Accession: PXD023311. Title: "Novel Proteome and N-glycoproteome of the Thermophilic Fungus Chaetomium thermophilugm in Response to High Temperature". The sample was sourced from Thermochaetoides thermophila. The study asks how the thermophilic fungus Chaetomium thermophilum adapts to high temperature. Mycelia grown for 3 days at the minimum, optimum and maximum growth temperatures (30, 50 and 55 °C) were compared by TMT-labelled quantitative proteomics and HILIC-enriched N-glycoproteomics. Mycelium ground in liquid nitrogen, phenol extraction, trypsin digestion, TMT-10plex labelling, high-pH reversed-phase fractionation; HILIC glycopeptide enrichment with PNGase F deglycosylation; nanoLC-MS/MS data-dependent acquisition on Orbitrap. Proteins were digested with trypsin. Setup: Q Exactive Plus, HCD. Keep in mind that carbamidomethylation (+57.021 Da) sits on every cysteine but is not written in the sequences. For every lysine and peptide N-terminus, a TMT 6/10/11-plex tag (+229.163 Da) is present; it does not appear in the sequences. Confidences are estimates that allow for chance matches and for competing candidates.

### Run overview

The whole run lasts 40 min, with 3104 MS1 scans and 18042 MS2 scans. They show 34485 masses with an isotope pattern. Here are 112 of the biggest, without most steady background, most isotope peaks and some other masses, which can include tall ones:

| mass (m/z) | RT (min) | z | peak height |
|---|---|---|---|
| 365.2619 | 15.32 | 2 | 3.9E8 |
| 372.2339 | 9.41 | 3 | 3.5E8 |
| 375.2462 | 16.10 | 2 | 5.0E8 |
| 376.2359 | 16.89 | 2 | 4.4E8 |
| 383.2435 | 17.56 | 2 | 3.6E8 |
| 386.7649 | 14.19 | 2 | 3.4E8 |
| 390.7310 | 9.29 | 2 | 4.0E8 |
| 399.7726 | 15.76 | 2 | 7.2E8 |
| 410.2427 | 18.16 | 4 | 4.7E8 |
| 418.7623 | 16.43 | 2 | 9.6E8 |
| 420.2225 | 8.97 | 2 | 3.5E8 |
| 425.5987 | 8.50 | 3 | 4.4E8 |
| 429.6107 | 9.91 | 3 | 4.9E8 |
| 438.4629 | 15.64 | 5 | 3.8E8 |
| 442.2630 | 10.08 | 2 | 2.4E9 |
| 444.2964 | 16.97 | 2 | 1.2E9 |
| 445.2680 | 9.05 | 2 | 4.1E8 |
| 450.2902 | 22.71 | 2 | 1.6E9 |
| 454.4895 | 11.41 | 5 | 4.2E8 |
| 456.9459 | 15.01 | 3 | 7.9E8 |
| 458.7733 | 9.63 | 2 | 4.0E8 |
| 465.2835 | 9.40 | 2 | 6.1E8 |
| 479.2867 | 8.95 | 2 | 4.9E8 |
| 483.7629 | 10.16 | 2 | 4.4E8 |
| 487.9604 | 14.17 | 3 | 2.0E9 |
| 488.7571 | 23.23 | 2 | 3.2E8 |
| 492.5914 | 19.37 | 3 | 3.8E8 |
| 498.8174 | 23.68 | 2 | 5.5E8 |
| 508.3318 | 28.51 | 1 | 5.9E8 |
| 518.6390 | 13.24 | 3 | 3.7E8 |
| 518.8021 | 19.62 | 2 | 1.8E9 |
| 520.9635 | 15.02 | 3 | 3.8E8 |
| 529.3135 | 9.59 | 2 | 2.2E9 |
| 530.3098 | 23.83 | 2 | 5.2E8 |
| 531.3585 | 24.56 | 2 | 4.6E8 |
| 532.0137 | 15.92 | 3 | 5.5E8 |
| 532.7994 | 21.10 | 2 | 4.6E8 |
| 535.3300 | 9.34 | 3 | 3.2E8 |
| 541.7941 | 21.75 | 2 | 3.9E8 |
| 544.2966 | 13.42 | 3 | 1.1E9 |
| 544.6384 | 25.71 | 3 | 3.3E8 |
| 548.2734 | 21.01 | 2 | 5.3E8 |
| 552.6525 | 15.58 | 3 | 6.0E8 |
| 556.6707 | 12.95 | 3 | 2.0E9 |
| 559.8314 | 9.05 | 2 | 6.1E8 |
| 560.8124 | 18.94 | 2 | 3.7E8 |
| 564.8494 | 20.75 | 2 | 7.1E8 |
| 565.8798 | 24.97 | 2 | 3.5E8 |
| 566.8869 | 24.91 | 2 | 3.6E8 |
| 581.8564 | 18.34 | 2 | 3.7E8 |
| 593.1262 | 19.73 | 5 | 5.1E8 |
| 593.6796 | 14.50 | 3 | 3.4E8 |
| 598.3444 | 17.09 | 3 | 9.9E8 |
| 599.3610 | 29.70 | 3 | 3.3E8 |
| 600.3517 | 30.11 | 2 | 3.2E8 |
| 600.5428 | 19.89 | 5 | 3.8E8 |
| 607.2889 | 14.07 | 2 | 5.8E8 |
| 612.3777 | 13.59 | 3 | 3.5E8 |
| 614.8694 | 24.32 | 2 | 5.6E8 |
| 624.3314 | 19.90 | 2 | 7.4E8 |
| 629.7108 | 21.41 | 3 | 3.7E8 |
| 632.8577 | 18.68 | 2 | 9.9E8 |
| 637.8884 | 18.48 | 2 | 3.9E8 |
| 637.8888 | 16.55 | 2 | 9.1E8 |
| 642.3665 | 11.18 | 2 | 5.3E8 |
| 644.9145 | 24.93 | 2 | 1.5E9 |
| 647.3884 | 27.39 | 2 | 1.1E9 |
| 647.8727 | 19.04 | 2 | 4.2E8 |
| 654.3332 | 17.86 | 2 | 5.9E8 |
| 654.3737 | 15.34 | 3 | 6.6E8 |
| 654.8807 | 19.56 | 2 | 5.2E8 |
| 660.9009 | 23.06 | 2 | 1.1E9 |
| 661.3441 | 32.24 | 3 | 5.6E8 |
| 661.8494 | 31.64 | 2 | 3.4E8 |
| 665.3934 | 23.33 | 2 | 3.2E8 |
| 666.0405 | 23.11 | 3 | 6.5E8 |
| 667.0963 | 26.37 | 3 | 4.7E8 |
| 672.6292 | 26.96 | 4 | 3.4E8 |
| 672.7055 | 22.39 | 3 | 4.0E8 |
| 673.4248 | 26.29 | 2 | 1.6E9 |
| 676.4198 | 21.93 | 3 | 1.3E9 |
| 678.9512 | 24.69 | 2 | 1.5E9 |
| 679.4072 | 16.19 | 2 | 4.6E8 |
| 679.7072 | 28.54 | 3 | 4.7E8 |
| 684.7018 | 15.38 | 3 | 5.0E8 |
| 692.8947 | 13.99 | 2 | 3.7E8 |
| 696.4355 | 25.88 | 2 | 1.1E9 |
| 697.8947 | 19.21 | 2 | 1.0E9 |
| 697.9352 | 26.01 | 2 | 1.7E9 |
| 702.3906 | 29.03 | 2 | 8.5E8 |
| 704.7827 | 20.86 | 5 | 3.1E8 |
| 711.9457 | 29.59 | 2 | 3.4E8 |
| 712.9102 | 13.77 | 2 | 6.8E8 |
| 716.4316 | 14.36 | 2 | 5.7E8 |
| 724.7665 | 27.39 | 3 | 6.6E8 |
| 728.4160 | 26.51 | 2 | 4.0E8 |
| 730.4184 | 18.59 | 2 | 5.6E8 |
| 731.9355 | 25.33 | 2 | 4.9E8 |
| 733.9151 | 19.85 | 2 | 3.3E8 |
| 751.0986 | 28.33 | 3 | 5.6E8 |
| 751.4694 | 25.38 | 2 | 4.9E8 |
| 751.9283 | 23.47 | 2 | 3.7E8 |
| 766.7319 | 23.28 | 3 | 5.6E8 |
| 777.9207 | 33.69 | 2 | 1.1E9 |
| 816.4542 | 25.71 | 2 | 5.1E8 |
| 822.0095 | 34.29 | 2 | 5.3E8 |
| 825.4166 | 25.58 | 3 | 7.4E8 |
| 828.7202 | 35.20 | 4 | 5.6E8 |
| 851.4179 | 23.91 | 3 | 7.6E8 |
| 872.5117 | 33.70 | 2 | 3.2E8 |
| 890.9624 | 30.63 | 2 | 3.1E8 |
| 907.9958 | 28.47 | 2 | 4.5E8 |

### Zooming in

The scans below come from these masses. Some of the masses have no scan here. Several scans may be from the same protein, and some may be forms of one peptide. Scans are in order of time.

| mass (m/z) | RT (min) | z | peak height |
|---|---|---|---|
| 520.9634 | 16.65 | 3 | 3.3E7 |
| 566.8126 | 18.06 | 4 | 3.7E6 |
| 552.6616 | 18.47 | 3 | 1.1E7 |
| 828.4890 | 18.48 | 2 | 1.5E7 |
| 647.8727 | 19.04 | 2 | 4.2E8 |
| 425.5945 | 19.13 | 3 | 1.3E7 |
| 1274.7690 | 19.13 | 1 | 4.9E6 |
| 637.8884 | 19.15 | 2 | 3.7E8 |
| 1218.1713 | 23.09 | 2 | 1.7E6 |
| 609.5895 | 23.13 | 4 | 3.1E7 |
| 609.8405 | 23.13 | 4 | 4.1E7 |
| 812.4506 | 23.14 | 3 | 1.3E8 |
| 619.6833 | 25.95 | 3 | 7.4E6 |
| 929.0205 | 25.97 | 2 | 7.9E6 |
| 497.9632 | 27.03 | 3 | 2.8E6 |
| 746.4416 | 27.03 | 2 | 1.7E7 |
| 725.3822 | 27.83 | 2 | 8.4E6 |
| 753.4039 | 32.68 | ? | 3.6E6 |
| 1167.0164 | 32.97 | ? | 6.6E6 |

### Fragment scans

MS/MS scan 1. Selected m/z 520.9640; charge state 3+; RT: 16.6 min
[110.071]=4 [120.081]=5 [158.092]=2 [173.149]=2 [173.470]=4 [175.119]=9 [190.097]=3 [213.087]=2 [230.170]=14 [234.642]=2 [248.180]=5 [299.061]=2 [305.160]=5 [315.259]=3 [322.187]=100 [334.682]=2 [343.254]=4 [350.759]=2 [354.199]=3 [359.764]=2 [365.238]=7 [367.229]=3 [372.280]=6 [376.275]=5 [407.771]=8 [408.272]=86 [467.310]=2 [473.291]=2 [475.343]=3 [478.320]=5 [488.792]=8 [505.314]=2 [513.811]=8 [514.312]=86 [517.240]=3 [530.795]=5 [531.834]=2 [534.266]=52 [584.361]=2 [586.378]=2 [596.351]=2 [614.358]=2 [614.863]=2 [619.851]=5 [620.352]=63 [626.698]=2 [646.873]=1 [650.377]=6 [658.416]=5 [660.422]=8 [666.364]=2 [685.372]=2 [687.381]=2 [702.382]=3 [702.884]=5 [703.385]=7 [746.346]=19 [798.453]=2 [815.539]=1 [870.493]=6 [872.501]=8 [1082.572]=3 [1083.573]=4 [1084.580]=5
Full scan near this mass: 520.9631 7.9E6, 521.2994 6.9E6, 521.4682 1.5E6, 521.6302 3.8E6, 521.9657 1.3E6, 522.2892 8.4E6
Fragment ions: 120.081 Imm-F; 158.092 y1-17; 175.119 y1; 213.087 DP internal; 230.170 cleaved tag; 305.160 y2-17; 315.259 a1; 322.187 y2; 343.254 b1; 350.759 b2(2+); 408.272 b3(2+); 473.291 KD internal; 514.312 b5(2+); 517.240 y4-17; 534.266 y4; 620.352 b7(2+); 685.372 b8-17(2+); 746.346 y6; 815.539 b3
Plausible peptides:
- IKDPDPDFR	very high
From: Putative TATA binding protein interacting protein (CTHT_0027780, G0S784, Chaetomium thermophilum)

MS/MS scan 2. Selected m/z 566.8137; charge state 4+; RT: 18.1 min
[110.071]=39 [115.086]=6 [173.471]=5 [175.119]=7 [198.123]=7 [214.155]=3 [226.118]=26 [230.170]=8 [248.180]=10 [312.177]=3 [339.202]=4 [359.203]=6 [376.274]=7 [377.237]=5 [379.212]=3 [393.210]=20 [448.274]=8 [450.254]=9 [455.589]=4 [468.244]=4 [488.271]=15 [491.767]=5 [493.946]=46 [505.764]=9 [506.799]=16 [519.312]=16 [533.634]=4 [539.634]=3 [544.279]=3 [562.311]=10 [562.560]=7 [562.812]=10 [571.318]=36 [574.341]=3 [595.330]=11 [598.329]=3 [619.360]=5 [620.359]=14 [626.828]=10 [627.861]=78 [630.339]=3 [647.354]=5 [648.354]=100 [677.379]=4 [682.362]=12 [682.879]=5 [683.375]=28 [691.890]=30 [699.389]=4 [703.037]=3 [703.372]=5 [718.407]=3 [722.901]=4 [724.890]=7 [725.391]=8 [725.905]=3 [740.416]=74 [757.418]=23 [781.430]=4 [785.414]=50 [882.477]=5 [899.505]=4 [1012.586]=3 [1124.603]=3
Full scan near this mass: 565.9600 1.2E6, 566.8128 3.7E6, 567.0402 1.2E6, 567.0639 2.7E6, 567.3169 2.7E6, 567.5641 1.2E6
Fragment ions: 110.071 Imm-H; 175.119 y1; 198.123 PQ-28 internal; 226.118 PQ internal; 230.170 cleaved tag; 339.202 PQI internal; 359.203 y3; 377.237 b1; 393.210 b5(2+); 448.274 b2; 450.254 y8(2+); 468.244 PQIE internal; 493.946 y13(3+); 505.764 b7(2+); 506.799 y9(2+); 519.312 b3; 539.634 y14(3+); 562.311 b8(2+); 562.560 precursor-17(4+); 562.812 precursor-17(4+) M+1; 571.318 y10(2+); 595.330 y5-17; 620.359 a4; 626.828 b9(2+); 627.861 y11(2+); 630.339 b4-18; 648.354 b4; 682.362 y6-17; 682.879 y12-18(2+); 683.375 b10(2+); 691.890 y12(2+); 699.389 y6; 724.890 b11-18(2+); 725.391 b11-18(2+) M+1; 740.416 y13(2+); 757.418 a5; 781.430 y7-17; 785.414 b5; 899.505 y8; 1012.586 y9; 1124.603 y10-17
Plausible peptides:
- FAAEHPQIEITVSPRPSR	very high
From: Large ribosomal subunit protein mL43 (CTHT_0025660, G0S614, Chaetomium thermophilum)

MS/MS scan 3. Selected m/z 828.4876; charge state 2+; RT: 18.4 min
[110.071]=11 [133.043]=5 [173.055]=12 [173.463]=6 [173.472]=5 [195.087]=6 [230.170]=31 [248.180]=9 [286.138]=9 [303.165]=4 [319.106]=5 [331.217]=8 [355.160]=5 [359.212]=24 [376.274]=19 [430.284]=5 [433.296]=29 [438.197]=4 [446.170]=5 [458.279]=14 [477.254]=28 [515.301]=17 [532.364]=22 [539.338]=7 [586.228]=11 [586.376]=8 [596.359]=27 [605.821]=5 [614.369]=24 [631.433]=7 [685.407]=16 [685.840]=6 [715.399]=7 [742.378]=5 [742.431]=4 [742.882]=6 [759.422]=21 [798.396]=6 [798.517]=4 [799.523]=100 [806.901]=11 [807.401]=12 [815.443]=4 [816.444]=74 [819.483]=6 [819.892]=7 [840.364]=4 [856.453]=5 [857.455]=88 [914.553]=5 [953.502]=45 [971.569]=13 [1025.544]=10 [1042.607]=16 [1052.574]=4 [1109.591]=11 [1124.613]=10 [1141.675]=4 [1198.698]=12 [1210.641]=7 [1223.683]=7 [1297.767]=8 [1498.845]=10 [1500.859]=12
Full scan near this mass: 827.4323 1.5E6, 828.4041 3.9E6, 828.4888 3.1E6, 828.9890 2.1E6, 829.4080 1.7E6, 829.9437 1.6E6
Fragment ions: 173.055 GD internal; 230.170 cleaved tag; 331.217 a1; 359.212 b1; 376.274 y1; 430.284 a2; 433.296 y2; 458.279 b2; 515.301 b3; 532.364 y3; 586.376 a4; 596.359 b4-18; 614.369 b4; 631.433 y4; 685.407 b5; 742.431 b6; 799.523 y6; 819.483 precursor-18(2+); 857.455 b7; 914.553 y7; 971.569 y8; 1025.544 b9; 1042.607 y9; 1124.613 b10; 1141.675 y10; 1198.698 y11; 1223.683 b11; 1297.767 y12
Plausible peptides:
- EVGVAGDPAVVGK	very high
From: Putative TATA binding protein interacting protein (CTHT_0027780, G0S784, Chaetomium thermophilum)

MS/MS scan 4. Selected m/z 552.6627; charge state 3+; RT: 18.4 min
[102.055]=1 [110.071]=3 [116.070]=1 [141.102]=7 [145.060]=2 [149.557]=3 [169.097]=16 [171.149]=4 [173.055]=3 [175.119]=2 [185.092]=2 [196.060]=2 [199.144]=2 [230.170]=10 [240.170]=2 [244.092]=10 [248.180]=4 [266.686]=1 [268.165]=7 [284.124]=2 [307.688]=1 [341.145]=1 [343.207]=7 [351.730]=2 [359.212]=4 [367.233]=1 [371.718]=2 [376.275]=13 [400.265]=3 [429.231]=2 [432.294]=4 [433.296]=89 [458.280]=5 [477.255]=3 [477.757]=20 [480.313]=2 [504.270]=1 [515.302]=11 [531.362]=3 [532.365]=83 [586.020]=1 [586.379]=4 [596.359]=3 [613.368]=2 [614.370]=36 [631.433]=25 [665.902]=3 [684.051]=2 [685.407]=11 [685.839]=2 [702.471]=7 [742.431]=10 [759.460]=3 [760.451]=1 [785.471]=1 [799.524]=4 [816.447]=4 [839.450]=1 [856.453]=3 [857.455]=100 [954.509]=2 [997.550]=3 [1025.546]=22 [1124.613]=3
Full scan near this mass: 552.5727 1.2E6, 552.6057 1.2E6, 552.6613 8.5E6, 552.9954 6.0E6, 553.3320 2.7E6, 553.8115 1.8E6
The same neutral mass as scan 3, at another charge and at about the same time. Shared peaks include that scan's b7, b9, b10, y1, y2, y3, y4 and y6.
Fragment ions: 102.055 Imm-E; 141.102 PA-28 internal; 145.060 GD-28 internal; 169.097 PA internal; 171.149 VV-28 internal; 173.055 GD internal; 199.144 VV internal; 230.170 cleaved tag; 244.092 AGD internal; 266.686 y3(2+); 268.165 PAV internal; 284.124 DPA internal; 341.145 AGDP internal; 359.212 b1; 367.233 PAVV internal; 376.275 y1; 400.265 y6(2+); 433.296 y2; 458.280 b2; 515.302 b3; 532.365 y3; 586.379 a4; 596.359 b4-18; 614.370 b4; 631.433 y4; 685.407 b5; 702.471 y5; 742.431 b6; 799.524 y6; 839.450 b7-18; 857.455 b7; 954.509 b8; 997.550 a9; 1025.546 b9; 1124.613 b10
Plausible peptides:
- EVGVAGDPAVVGK	very high
From: Putative TATA binding protein interacting protein (CTHT_0027780, G0S784, Chaetomium thermophilum)

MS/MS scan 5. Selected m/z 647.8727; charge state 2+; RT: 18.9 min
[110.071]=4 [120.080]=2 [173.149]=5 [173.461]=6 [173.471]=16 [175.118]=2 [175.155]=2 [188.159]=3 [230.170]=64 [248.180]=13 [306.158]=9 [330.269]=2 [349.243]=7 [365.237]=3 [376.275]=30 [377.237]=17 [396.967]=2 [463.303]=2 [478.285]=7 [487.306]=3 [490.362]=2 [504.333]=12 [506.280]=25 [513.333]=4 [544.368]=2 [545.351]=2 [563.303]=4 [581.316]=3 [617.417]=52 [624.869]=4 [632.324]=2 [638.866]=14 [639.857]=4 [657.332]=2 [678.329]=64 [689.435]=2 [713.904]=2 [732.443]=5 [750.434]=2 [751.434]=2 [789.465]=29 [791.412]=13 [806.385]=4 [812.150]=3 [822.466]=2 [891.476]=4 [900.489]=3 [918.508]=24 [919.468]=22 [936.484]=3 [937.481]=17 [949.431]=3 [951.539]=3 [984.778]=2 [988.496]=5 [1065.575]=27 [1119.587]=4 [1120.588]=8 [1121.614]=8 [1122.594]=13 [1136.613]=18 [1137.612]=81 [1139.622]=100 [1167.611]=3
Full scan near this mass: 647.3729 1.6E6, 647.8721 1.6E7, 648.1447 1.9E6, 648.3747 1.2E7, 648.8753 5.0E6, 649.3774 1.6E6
Fragment ions: 120.080 Imm-F; 230.170 cleaved tag; 349.243 a1; 376.275 y1; 377.237 b1; 478.285 a2; 487.306 y2-17; 504.333 y2; 506.280 b2; 563.303 b3; 617.417 y3; 638.866 precursor-18(2+); 678.329 b4; 732.443 y4; 789.465 y5; 791.412 b5; 891.476 a6; 900.489 y6-18; 918.508 y6; 919.468 b6
Plausible peptides:
- FEGDLQK	very high
From: Putative TATA binding protein interacting protein (CTHT_0027780, G0S784, Chaetomium thermophilum)

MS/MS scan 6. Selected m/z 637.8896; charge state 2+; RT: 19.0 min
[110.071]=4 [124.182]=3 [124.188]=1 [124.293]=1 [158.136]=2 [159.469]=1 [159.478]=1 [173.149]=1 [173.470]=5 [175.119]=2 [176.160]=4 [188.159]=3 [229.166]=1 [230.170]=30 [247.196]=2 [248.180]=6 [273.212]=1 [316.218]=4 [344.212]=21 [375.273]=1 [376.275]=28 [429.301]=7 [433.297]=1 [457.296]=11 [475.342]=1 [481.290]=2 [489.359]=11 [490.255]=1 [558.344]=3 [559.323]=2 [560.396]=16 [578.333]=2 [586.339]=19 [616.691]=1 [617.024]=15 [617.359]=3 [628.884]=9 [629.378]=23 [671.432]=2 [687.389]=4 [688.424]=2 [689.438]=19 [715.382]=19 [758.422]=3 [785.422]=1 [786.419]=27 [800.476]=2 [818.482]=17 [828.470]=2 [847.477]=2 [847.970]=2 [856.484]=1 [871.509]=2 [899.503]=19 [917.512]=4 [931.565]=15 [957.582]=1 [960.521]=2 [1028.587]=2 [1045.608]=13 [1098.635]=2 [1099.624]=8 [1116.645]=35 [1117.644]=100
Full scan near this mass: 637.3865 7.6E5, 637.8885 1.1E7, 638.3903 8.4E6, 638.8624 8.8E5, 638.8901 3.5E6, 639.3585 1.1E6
Fragment ions: 230.170 cleaved tag; 316.218 a1; 344.212 b1; 376.275 y1; 429.301 a2; 457.296 b2; 489.359 y2; 558.344 a3; 560.396 y3; 586.339 b3; 628.884 precursor-18(2+); 629.378 precursor-17(2+); 671.432 y4-18; 687.389 a4; 689.438 y4; 715.382 b4; 758.422 a5; 786.419 b5; 800.476 y5-18; 818.482 y5; 871.509 a6; 899.503 b6; 931.565 y6
Plausible peptides:
- NLEEAIK	very high
From: peptidylprolyl isomerase (CTHT_0046150, G0S9J9, Chaetomium thermophilum)

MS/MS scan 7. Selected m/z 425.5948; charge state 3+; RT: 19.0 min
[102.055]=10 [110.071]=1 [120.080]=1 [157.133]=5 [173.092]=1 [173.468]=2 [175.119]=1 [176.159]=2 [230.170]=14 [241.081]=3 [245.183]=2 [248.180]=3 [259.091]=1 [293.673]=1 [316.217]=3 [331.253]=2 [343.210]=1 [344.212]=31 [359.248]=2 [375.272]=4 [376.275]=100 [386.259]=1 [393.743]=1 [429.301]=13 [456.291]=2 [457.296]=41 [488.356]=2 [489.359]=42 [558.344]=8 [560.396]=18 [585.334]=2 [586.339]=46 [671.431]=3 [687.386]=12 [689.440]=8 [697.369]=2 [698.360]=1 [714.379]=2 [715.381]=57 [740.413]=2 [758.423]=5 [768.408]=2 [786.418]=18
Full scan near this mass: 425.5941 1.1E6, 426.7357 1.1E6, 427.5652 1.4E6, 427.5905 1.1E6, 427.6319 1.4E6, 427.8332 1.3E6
Same neutral mass as scan 6, at another charge and at about the same time. Recurring here: scan 6's b2, b3, b4, b5, y1, y2, y3 and y4.
Fragment ions: 102.055 Imm-E; 230.170 cleaved tag; 241.081 EE-18 internal; 245.183 y2(2+); 259.091 EE internal; 316.217 a1; 344.212 b1; 359.248 y1-17; 376.275 y1; 429.301 a2; 457.296 b2; 489.359 y2; 558.344 a3; 560.396 y3; 586.339 b3; 671.431 y4-18; 687.386 a4; 689.440 y4; 697.369 b4-18; 698.360 b4-17; 715.381 b4; 758.423 a5; 768.408 b5-18; 786.418 b5
Plausible peptides:
- NLEEAIK	very high
From: peptidylprolyl isomerase (CTHT_0046150, G0S9J9, Chaetomium thermophilum)

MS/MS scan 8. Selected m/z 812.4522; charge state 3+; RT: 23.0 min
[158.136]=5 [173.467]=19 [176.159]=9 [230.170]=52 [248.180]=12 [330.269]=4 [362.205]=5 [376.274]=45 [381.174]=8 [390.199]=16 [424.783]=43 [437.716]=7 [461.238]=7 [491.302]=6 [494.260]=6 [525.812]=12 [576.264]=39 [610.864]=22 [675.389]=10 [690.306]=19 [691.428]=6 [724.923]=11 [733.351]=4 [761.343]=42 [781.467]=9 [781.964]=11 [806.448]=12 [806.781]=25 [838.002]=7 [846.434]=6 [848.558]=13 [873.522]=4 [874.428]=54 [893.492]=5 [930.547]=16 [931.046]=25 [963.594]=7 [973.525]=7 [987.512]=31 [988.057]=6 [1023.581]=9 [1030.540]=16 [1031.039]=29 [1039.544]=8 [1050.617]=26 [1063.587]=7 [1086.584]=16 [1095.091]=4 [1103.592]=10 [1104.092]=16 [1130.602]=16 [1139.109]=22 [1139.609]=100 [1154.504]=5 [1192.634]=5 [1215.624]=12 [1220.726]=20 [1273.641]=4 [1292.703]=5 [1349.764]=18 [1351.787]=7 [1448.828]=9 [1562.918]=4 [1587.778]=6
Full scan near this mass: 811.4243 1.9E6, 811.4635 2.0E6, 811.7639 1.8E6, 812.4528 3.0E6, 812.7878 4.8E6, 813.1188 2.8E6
Fragment ions: 230.170 cleaved tag; 362.205 a1; 376.274 y1; 390.199 b1; 424.783 y3(2+); 461.238 b2; 491.302 y2; 525.812 y5(2+); 576.264 b3; 610.864 y7(2+); 675.389 y8(2+); 690.306 b4; 724.923 y9(2+); 733.351 a5; 761.343 b5; 781.467 y10(2+); 781.964 y10(2+) M+1; 806.448 precursor-18(3+); 806.781 precursor-17(3+); 838.002 y11(2+); 846.434 a6; 848.558 y3; 873.522 y12(2+); 874.428 b6; 930.547 y13(2+); 931.046 y13(2+) M+1; 963.594 y4; 987.512 b7; 988.057 y14(2+); 1023.581 y15(2+); 1030.540 b15(2+); 1031.039 b15(2+) M+1; 1050.617 y5; 1086.584 b8; 1215.624 b9; 1220.726 y7; 1349.764 y8; 1448.828 y9; 1587.778 b13
Plausible peptides:
- CADNALLVEGISDKDK	very high
From: peptidylprolyl isomerase (CTHT_0046150, G0S9J9, Chaetomium thermophilum)

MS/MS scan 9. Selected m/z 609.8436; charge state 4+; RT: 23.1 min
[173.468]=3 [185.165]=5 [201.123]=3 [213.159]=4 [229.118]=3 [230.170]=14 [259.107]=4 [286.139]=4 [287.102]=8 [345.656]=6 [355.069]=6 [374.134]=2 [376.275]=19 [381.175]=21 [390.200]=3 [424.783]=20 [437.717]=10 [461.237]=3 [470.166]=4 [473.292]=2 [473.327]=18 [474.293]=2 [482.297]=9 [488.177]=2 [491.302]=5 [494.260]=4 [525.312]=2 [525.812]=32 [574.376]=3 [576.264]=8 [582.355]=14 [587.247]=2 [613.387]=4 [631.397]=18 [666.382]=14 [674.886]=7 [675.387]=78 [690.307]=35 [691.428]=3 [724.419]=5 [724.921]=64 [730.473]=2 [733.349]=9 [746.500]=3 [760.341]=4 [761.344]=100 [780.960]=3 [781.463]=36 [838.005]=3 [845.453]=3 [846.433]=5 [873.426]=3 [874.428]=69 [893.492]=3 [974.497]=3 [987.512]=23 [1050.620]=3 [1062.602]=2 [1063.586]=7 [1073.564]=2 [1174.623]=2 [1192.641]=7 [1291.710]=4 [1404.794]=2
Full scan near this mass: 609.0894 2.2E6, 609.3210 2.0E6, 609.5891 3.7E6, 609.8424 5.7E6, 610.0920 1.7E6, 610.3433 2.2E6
Fragment ions: 185.165 LV-28 internal; 201.123 IS internal; 213.159 LV internal; 229.118 VE internal; 230.170 cleaved tag; 286.139 VEG internal; 376.275 y1; 390.200 b1; 424.783 y3(2+); 461.237 b2; 473.292 y2-18; 482.297 y4(2+); 491.302 y2; 525.812 y5(2+); 576.264 b3; 582.355 y6(2+); 666.382 y8-18(2+); 675.387 y8(2+); 690.307 b4; 724.921 y9(2+); 733.349 a5; 761.344 b5; 781.463 y10(2+); 838.005 y11(2+); 846.433 a6; 874.428 b6; 987.512 b7; 1050.620 y5
Plausible peptides:
- CADNALLVEGISDKDK via the M+1 peak	very high
From: peptidylprolyl isomerase (CTHT_0046150, G0S9J9, Chaetomium thermophilum)

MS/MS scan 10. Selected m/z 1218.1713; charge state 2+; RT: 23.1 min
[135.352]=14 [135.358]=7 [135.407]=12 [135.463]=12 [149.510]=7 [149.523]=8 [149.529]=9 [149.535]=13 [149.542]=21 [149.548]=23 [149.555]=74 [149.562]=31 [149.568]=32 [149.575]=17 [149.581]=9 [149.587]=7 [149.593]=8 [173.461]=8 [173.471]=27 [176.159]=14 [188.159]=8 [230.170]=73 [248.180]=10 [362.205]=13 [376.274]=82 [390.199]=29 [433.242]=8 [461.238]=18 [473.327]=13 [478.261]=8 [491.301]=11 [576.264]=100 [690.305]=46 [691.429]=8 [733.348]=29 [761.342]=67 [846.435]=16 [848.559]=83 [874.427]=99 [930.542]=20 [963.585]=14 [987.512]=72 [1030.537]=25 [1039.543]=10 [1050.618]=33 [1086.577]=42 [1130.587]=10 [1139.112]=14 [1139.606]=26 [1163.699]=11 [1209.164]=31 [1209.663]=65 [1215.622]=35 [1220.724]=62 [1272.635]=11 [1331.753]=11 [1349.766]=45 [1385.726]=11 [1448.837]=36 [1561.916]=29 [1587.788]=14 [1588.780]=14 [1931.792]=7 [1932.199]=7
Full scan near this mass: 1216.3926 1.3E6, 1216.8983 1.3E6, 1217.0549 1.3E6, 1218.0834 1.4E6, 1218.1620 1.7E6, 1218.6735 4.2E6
Same neutral mass as scan 8, at another charge and at about the same time. The peaks in common include that scan's y2, y3, y4, y5, y7, y8, y9 and y13(2+).
Fragment ions: 230.170 cleaved tag; 362.205 a1; 376.274 y1; 390.199 b1; 433.242 a2; 461.238 b2; 491.301 y2; 576.264 b3; 690.305 b4; 733.348 a5; 761.342 b5; 846.435 a6; 848.559 y3; 874.427 b6; 930.542 y13(2+); 963.585 y4; 987.512 b7; 1030.537 b15(2+); 1050.618 y5; 1086.577 b8; 1163.699 y6; 1209.164 precursor-18(2+); 1209.663 precursor-17(2+); 1215.622 b9; 1220.724 y7; 1272.635 b10; 1331.753 y8-18; 1349.766 y8; 1385.726 b11; 1448.837 y9; 1561.916 y10; 1587.788 b13; 1588.780 b13 M+1
Plausible peptides:
- CADNALLVEGISDKDK	very high
From: peptidylprolyl isomerase (CTHT_0046150, G0S9J9, Chaetomium thermophilum)

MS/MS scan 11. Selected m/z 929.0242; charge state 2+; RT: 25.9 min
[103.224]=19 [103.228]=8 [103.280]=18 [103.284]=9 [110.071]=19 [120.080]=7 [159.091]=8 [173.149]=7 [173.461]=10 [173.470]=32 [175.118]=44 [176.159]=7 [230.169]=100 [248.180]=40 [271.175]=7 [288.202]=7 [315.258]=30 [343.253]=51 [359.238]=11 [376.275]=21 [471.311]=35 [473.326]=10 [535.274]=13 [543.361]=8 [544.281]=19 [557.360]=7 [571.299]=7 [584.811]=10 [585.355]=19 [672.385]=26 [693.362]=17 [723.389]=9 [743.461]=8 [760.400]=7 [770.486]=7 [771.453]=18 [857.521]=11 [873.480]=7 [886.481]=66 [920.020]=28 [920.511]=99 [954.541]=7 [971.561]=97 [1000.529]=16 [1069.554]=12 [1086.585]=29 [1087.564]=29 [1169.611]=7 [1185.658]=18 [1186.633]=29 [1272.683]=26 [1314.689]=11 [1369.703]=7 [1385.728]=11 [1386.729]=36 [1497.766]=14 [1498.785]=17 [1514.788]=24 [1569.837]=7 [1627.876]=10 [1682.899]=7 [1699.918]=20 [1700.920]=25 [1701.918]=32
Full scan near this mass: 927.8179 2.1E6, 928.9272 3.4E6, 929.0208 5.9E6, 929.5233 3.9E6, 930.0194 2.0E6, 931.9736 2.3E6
Fragment ions: 175.118 y1; 230.169 cleaved tag; 271.175 y2-17; 288.202 y2; 315.258 a1; 343.253 b1; 359.238 y3; 471.311 b2; 543.361 y5; 557.360 a3; 584.811 y11-17(2+); 585.355 b3; 672.385 b4; 743.461 a5; 770.486 y7; 771.453 b5; 857.521 y8; 886.481 b6; 920.020 precursor-18(2+); 920.511 precursor-17(2+); 954.541 y9-17; 971.561 y9; 1000.529 b7; 1069.554 b8-18; 1086.585 y10; 1087.564 b8; 1185.658 y11; 1186.633 b9; 1272.683 y12; 1314.689 b10; 1369.703 y13-17; 1385.728 b11; 1386.729 y13; 1497.766 y14-17; 1498.785 b12; 1514.788 y14; 1569.837 b13
Plausible peptides:
- LQNSVDNSVQALALR	very high
From: Putative TATA binding protein interacting protein (CTHT_0027780, G0S784, Chaetomium thermophilum)

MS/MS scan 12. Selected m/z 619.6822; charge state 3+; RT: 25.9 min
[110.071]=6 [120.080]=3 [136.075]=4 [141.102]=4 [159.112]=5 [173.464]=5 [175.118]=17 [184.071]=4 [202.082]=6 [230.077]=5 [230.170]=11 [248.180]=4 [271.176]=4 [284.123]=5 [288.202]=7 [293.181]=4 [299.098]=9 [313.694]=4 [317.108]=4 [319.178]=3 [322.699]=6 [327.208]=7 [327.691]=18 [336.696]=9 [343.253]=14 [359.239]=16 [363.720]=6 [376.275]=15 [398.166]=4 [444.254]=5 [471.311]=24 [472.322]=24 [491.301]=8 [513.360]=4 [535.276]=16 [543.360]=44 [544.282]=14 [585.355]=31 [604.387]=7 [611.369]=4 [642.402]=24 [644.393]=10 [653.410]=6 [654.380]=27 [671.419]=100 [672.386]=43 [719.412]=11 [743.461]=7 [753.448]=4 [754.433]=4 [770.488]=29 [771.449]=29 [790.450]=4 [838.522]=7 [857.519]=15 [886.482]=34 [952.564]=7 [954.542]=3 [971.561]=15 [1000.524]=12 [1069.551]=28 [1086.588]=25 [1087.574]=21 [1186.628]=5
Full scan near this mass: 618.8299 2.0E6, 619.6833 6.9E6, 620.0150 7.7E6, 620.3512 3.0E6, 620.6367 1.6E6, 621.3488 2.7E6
The same neutral mass as scan 11, at another charge and at about the same time. The peaks in common include scan 11's y1, y2, y3, y5, y7, y8, y9 and y10.
Fragment ions: 175.118 y1; 184.071 NS-18 internal; 202.082 NS internal; 230.077 DN internal; 230.170 cleaved tag; 271.176 y2-17; 288.202 y2; 299.098 DNS-18 internal; 317.108 DNS internal; 343.253 b1; 359.239 y3; 471.311 b2; 472.322 y4; 543.360 y5; 585.355 b3; 644.393 a4; 654.380 b4-18; 671.419 y6; 672.386 b4; 743.461 a5; 753.448 b5-18; 754.433 b5-17; 770.488 y7; 771.449 b5; 857.519 y8; 886.482 b6; 954.542 y9-17; 971.561 y9; 1000.524 b7; 1069.551 b8-18; 1086.588 y10; 1186.628 b9
Plausible peptides:
- LQNSVDNSVQALALR	very high
From: Putative TATA binding protein interacting protein (CTHT_0027780, G0S784, Chaetomium thermophilum)

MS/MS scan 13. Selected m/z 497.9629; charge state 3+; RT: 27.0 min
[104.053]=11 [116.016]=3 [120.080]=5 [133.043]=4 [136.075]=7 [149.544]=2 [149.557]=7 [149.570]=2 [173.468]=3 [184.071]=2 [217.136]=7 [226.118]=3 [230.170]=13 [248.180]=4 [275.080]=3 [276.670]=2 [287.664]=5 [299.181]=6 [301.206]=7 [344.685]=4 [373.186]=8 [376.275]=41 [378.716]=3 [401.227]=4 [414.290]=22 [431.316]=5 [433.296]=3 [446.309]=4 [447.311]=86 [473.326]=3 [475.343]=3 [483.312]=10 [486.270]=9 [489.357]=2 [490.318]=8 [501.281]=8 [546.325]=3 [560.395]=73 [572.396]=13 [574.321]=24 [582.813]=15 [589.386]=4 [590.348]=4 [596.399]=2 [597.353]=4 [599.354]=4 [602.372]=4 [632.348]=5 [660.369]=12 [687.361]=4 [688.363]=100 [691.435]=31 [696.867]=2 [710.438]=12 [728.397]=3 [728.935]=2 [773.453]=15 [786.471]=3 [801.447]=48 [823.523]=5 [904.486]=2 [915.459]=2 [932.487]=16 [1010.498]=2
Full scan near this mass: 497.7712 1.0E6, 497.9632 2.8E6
Fragment ions: 104.053 Imm-M; 133.043 Imm-C(cam); 230.170 cleaved tag; 275.080 CN internal; 301.206 b1; 376.275 y1; 414.290 b2; 447.311 y2; 546.325 a3; 560.395 y3; 574.321 b3; 660.369 a4; 688.363 b4; 691.435 y4; 773.453 a5; 801.447 b5; 904.486 a6; 915.459 b6-17; 932.487 b6
Plausible peptides:
- ALCNLMIAK	very high
From: Putative TATA binding protein interacting protein (CTHT_0027780, G0S784, Chaetomium thermophilum)

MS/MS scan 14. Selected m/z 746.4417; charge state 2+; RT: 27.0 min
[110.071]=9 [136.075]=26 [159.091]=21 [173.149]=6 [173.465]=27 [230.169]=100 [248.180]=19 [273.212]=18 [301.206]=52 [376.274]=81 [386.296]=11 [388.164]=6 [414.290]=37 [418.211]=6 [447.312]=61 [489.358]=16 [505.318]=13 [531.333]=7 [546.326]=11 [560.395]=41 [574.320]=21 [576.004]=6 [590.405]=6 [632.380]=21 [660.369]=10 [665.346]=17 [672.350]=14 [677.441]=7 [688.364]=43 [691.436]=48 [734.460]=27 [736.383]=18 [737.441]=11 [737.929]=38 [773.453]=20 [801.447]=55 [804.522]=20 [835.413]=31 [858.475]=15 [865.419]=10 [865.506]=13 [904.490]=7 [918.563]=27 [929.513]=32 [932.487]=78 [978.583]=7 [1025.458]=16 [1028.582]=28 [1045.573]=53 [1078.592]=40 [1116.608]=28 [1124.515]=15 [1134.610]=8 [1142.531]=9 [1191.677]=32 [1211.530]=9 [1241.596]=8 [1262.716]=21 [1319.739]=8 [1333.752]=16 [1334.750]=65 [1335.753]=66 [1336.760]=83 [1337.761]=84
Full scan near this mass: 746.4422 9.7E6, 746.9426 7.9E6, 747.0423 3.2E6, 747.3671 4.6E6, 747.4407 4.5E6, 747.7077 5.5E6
Same neutral mass as scan 13, at another charge and at about the same time. The peaks in common include scan 13's b3, b4, b5, b6, y1, y2, y3 and y4.
Fragment ions: 230.169 cleaved tag; 273.212 a1; 301.206 b1; 376.274 y1; 386.296 a2; 388.164 LCN internal; 414.290 b2; 447.312 y2; 546.326 a3; 560.395 y3; 574.320 b3; 660.369 a4; 688.364 b4; 691.436 y4; 737.441 precursor-18(2+); 737.929 precursor-17(2+); 773.453 a5; 801.447 b5; 804.522 y5; 904.490 a6; 918.563 y6; 932.487 b6; 1045.573 b7; 1078.592 y7; 1116.608 b8; 1191.677 y8
Plausible peptides:
- ALCNLMIAK	very high
From: Putative TATA binding protein interacting protein (CTHT_0027780, G0S784, Chaetomium thermophilum)

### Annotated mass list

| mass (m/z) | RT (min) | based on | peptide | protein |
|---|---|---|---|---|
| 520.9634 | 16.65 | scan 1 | IKDPDPDFR | Putative TATA binding protein interacting protein (G0S784) |
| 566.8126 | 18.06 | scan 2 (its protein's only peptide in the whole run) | FAAEHPQIEITVSPRPSR | Large ribosomal subunit protein mL43 (G0S614) (rests on one peptide) |
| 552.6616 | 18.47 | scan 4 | EVGVAGDPAVVGK | Putative TATA binding protein interacting protein (G0S784) |
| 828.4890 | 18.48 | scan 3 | EVGVAGDPAVVGK | Putative TATA binding protein interacting protein (G0S784) |
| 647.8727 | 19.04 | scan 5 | FEGDLQK | Putative TATA binding protein interacting protein (G0S784) |
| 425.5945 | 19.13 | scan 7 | NLEEAIK | peptidylprolyl isomerase (G0S9J9) |
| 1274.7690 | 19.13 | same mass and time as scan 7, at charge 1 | NLEEAIK | peptidylprolyl isomerase (G0S9J9) |
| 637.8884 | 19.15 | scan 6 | NLEEAIK | peptidylprolyl isomerase (G0S9J9) |
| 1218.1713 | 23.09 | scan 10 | CADNALLVEGISDKDK | peptidylprolyl isomerase (G0S9J9) |
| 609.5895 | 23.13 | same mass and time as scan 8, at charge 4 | CADNALLVEGISDKDK | peptidylprolyl isomerase (G0S9J9) |
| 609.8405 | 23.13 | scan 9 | CADNALLVEGISDKDK via the M+1 peak | peptidylprolyl isomerase (G0S9J9) |
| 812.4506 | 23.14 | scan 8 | CADNALLVEGISDKDK | peptidylprolyl isomerase (G0S9J9) |
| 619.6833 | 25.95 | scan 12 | LQNSVDNSVQALALR | Putative TATA binding protein interacting protein (G0S784) |
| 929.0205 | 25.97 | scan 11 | LQNSVDNSVQALALR | Putative TATA binding protein interacting protein (G0S784) |
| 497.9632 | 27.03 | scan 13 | ALCNLMIAK | Putative TATA binding protein interacting protein (G0S784) |
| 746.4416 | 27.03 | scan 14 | ALCNLMIAK | Putative TATA binding protein interacting protein (G0S784) |
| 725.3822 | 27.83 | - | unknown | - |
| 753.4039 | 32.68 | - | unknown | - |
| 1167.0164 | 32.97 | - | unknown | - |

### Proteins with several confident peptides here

- Scans 1, 3, 4, 5, 11, 12, 13 and 14: 5 peptides of Putative TATA binding protein interacting protein (CTHT_0027780, G0S784, Chaetomium thermophilum). These scans cover residues 21-29, 105-119, 678-684, 902-914 and 1234-1242 of its 1353 residues.
- Scans 6, 7, 8, 9 and 10: 2 peptides of peptidylprolyl isomerase (CTHT_0046150, G0S9J9, Chaetomium thermophilum). These scans cover residues 302-317 and 340-346 of its 382 residues.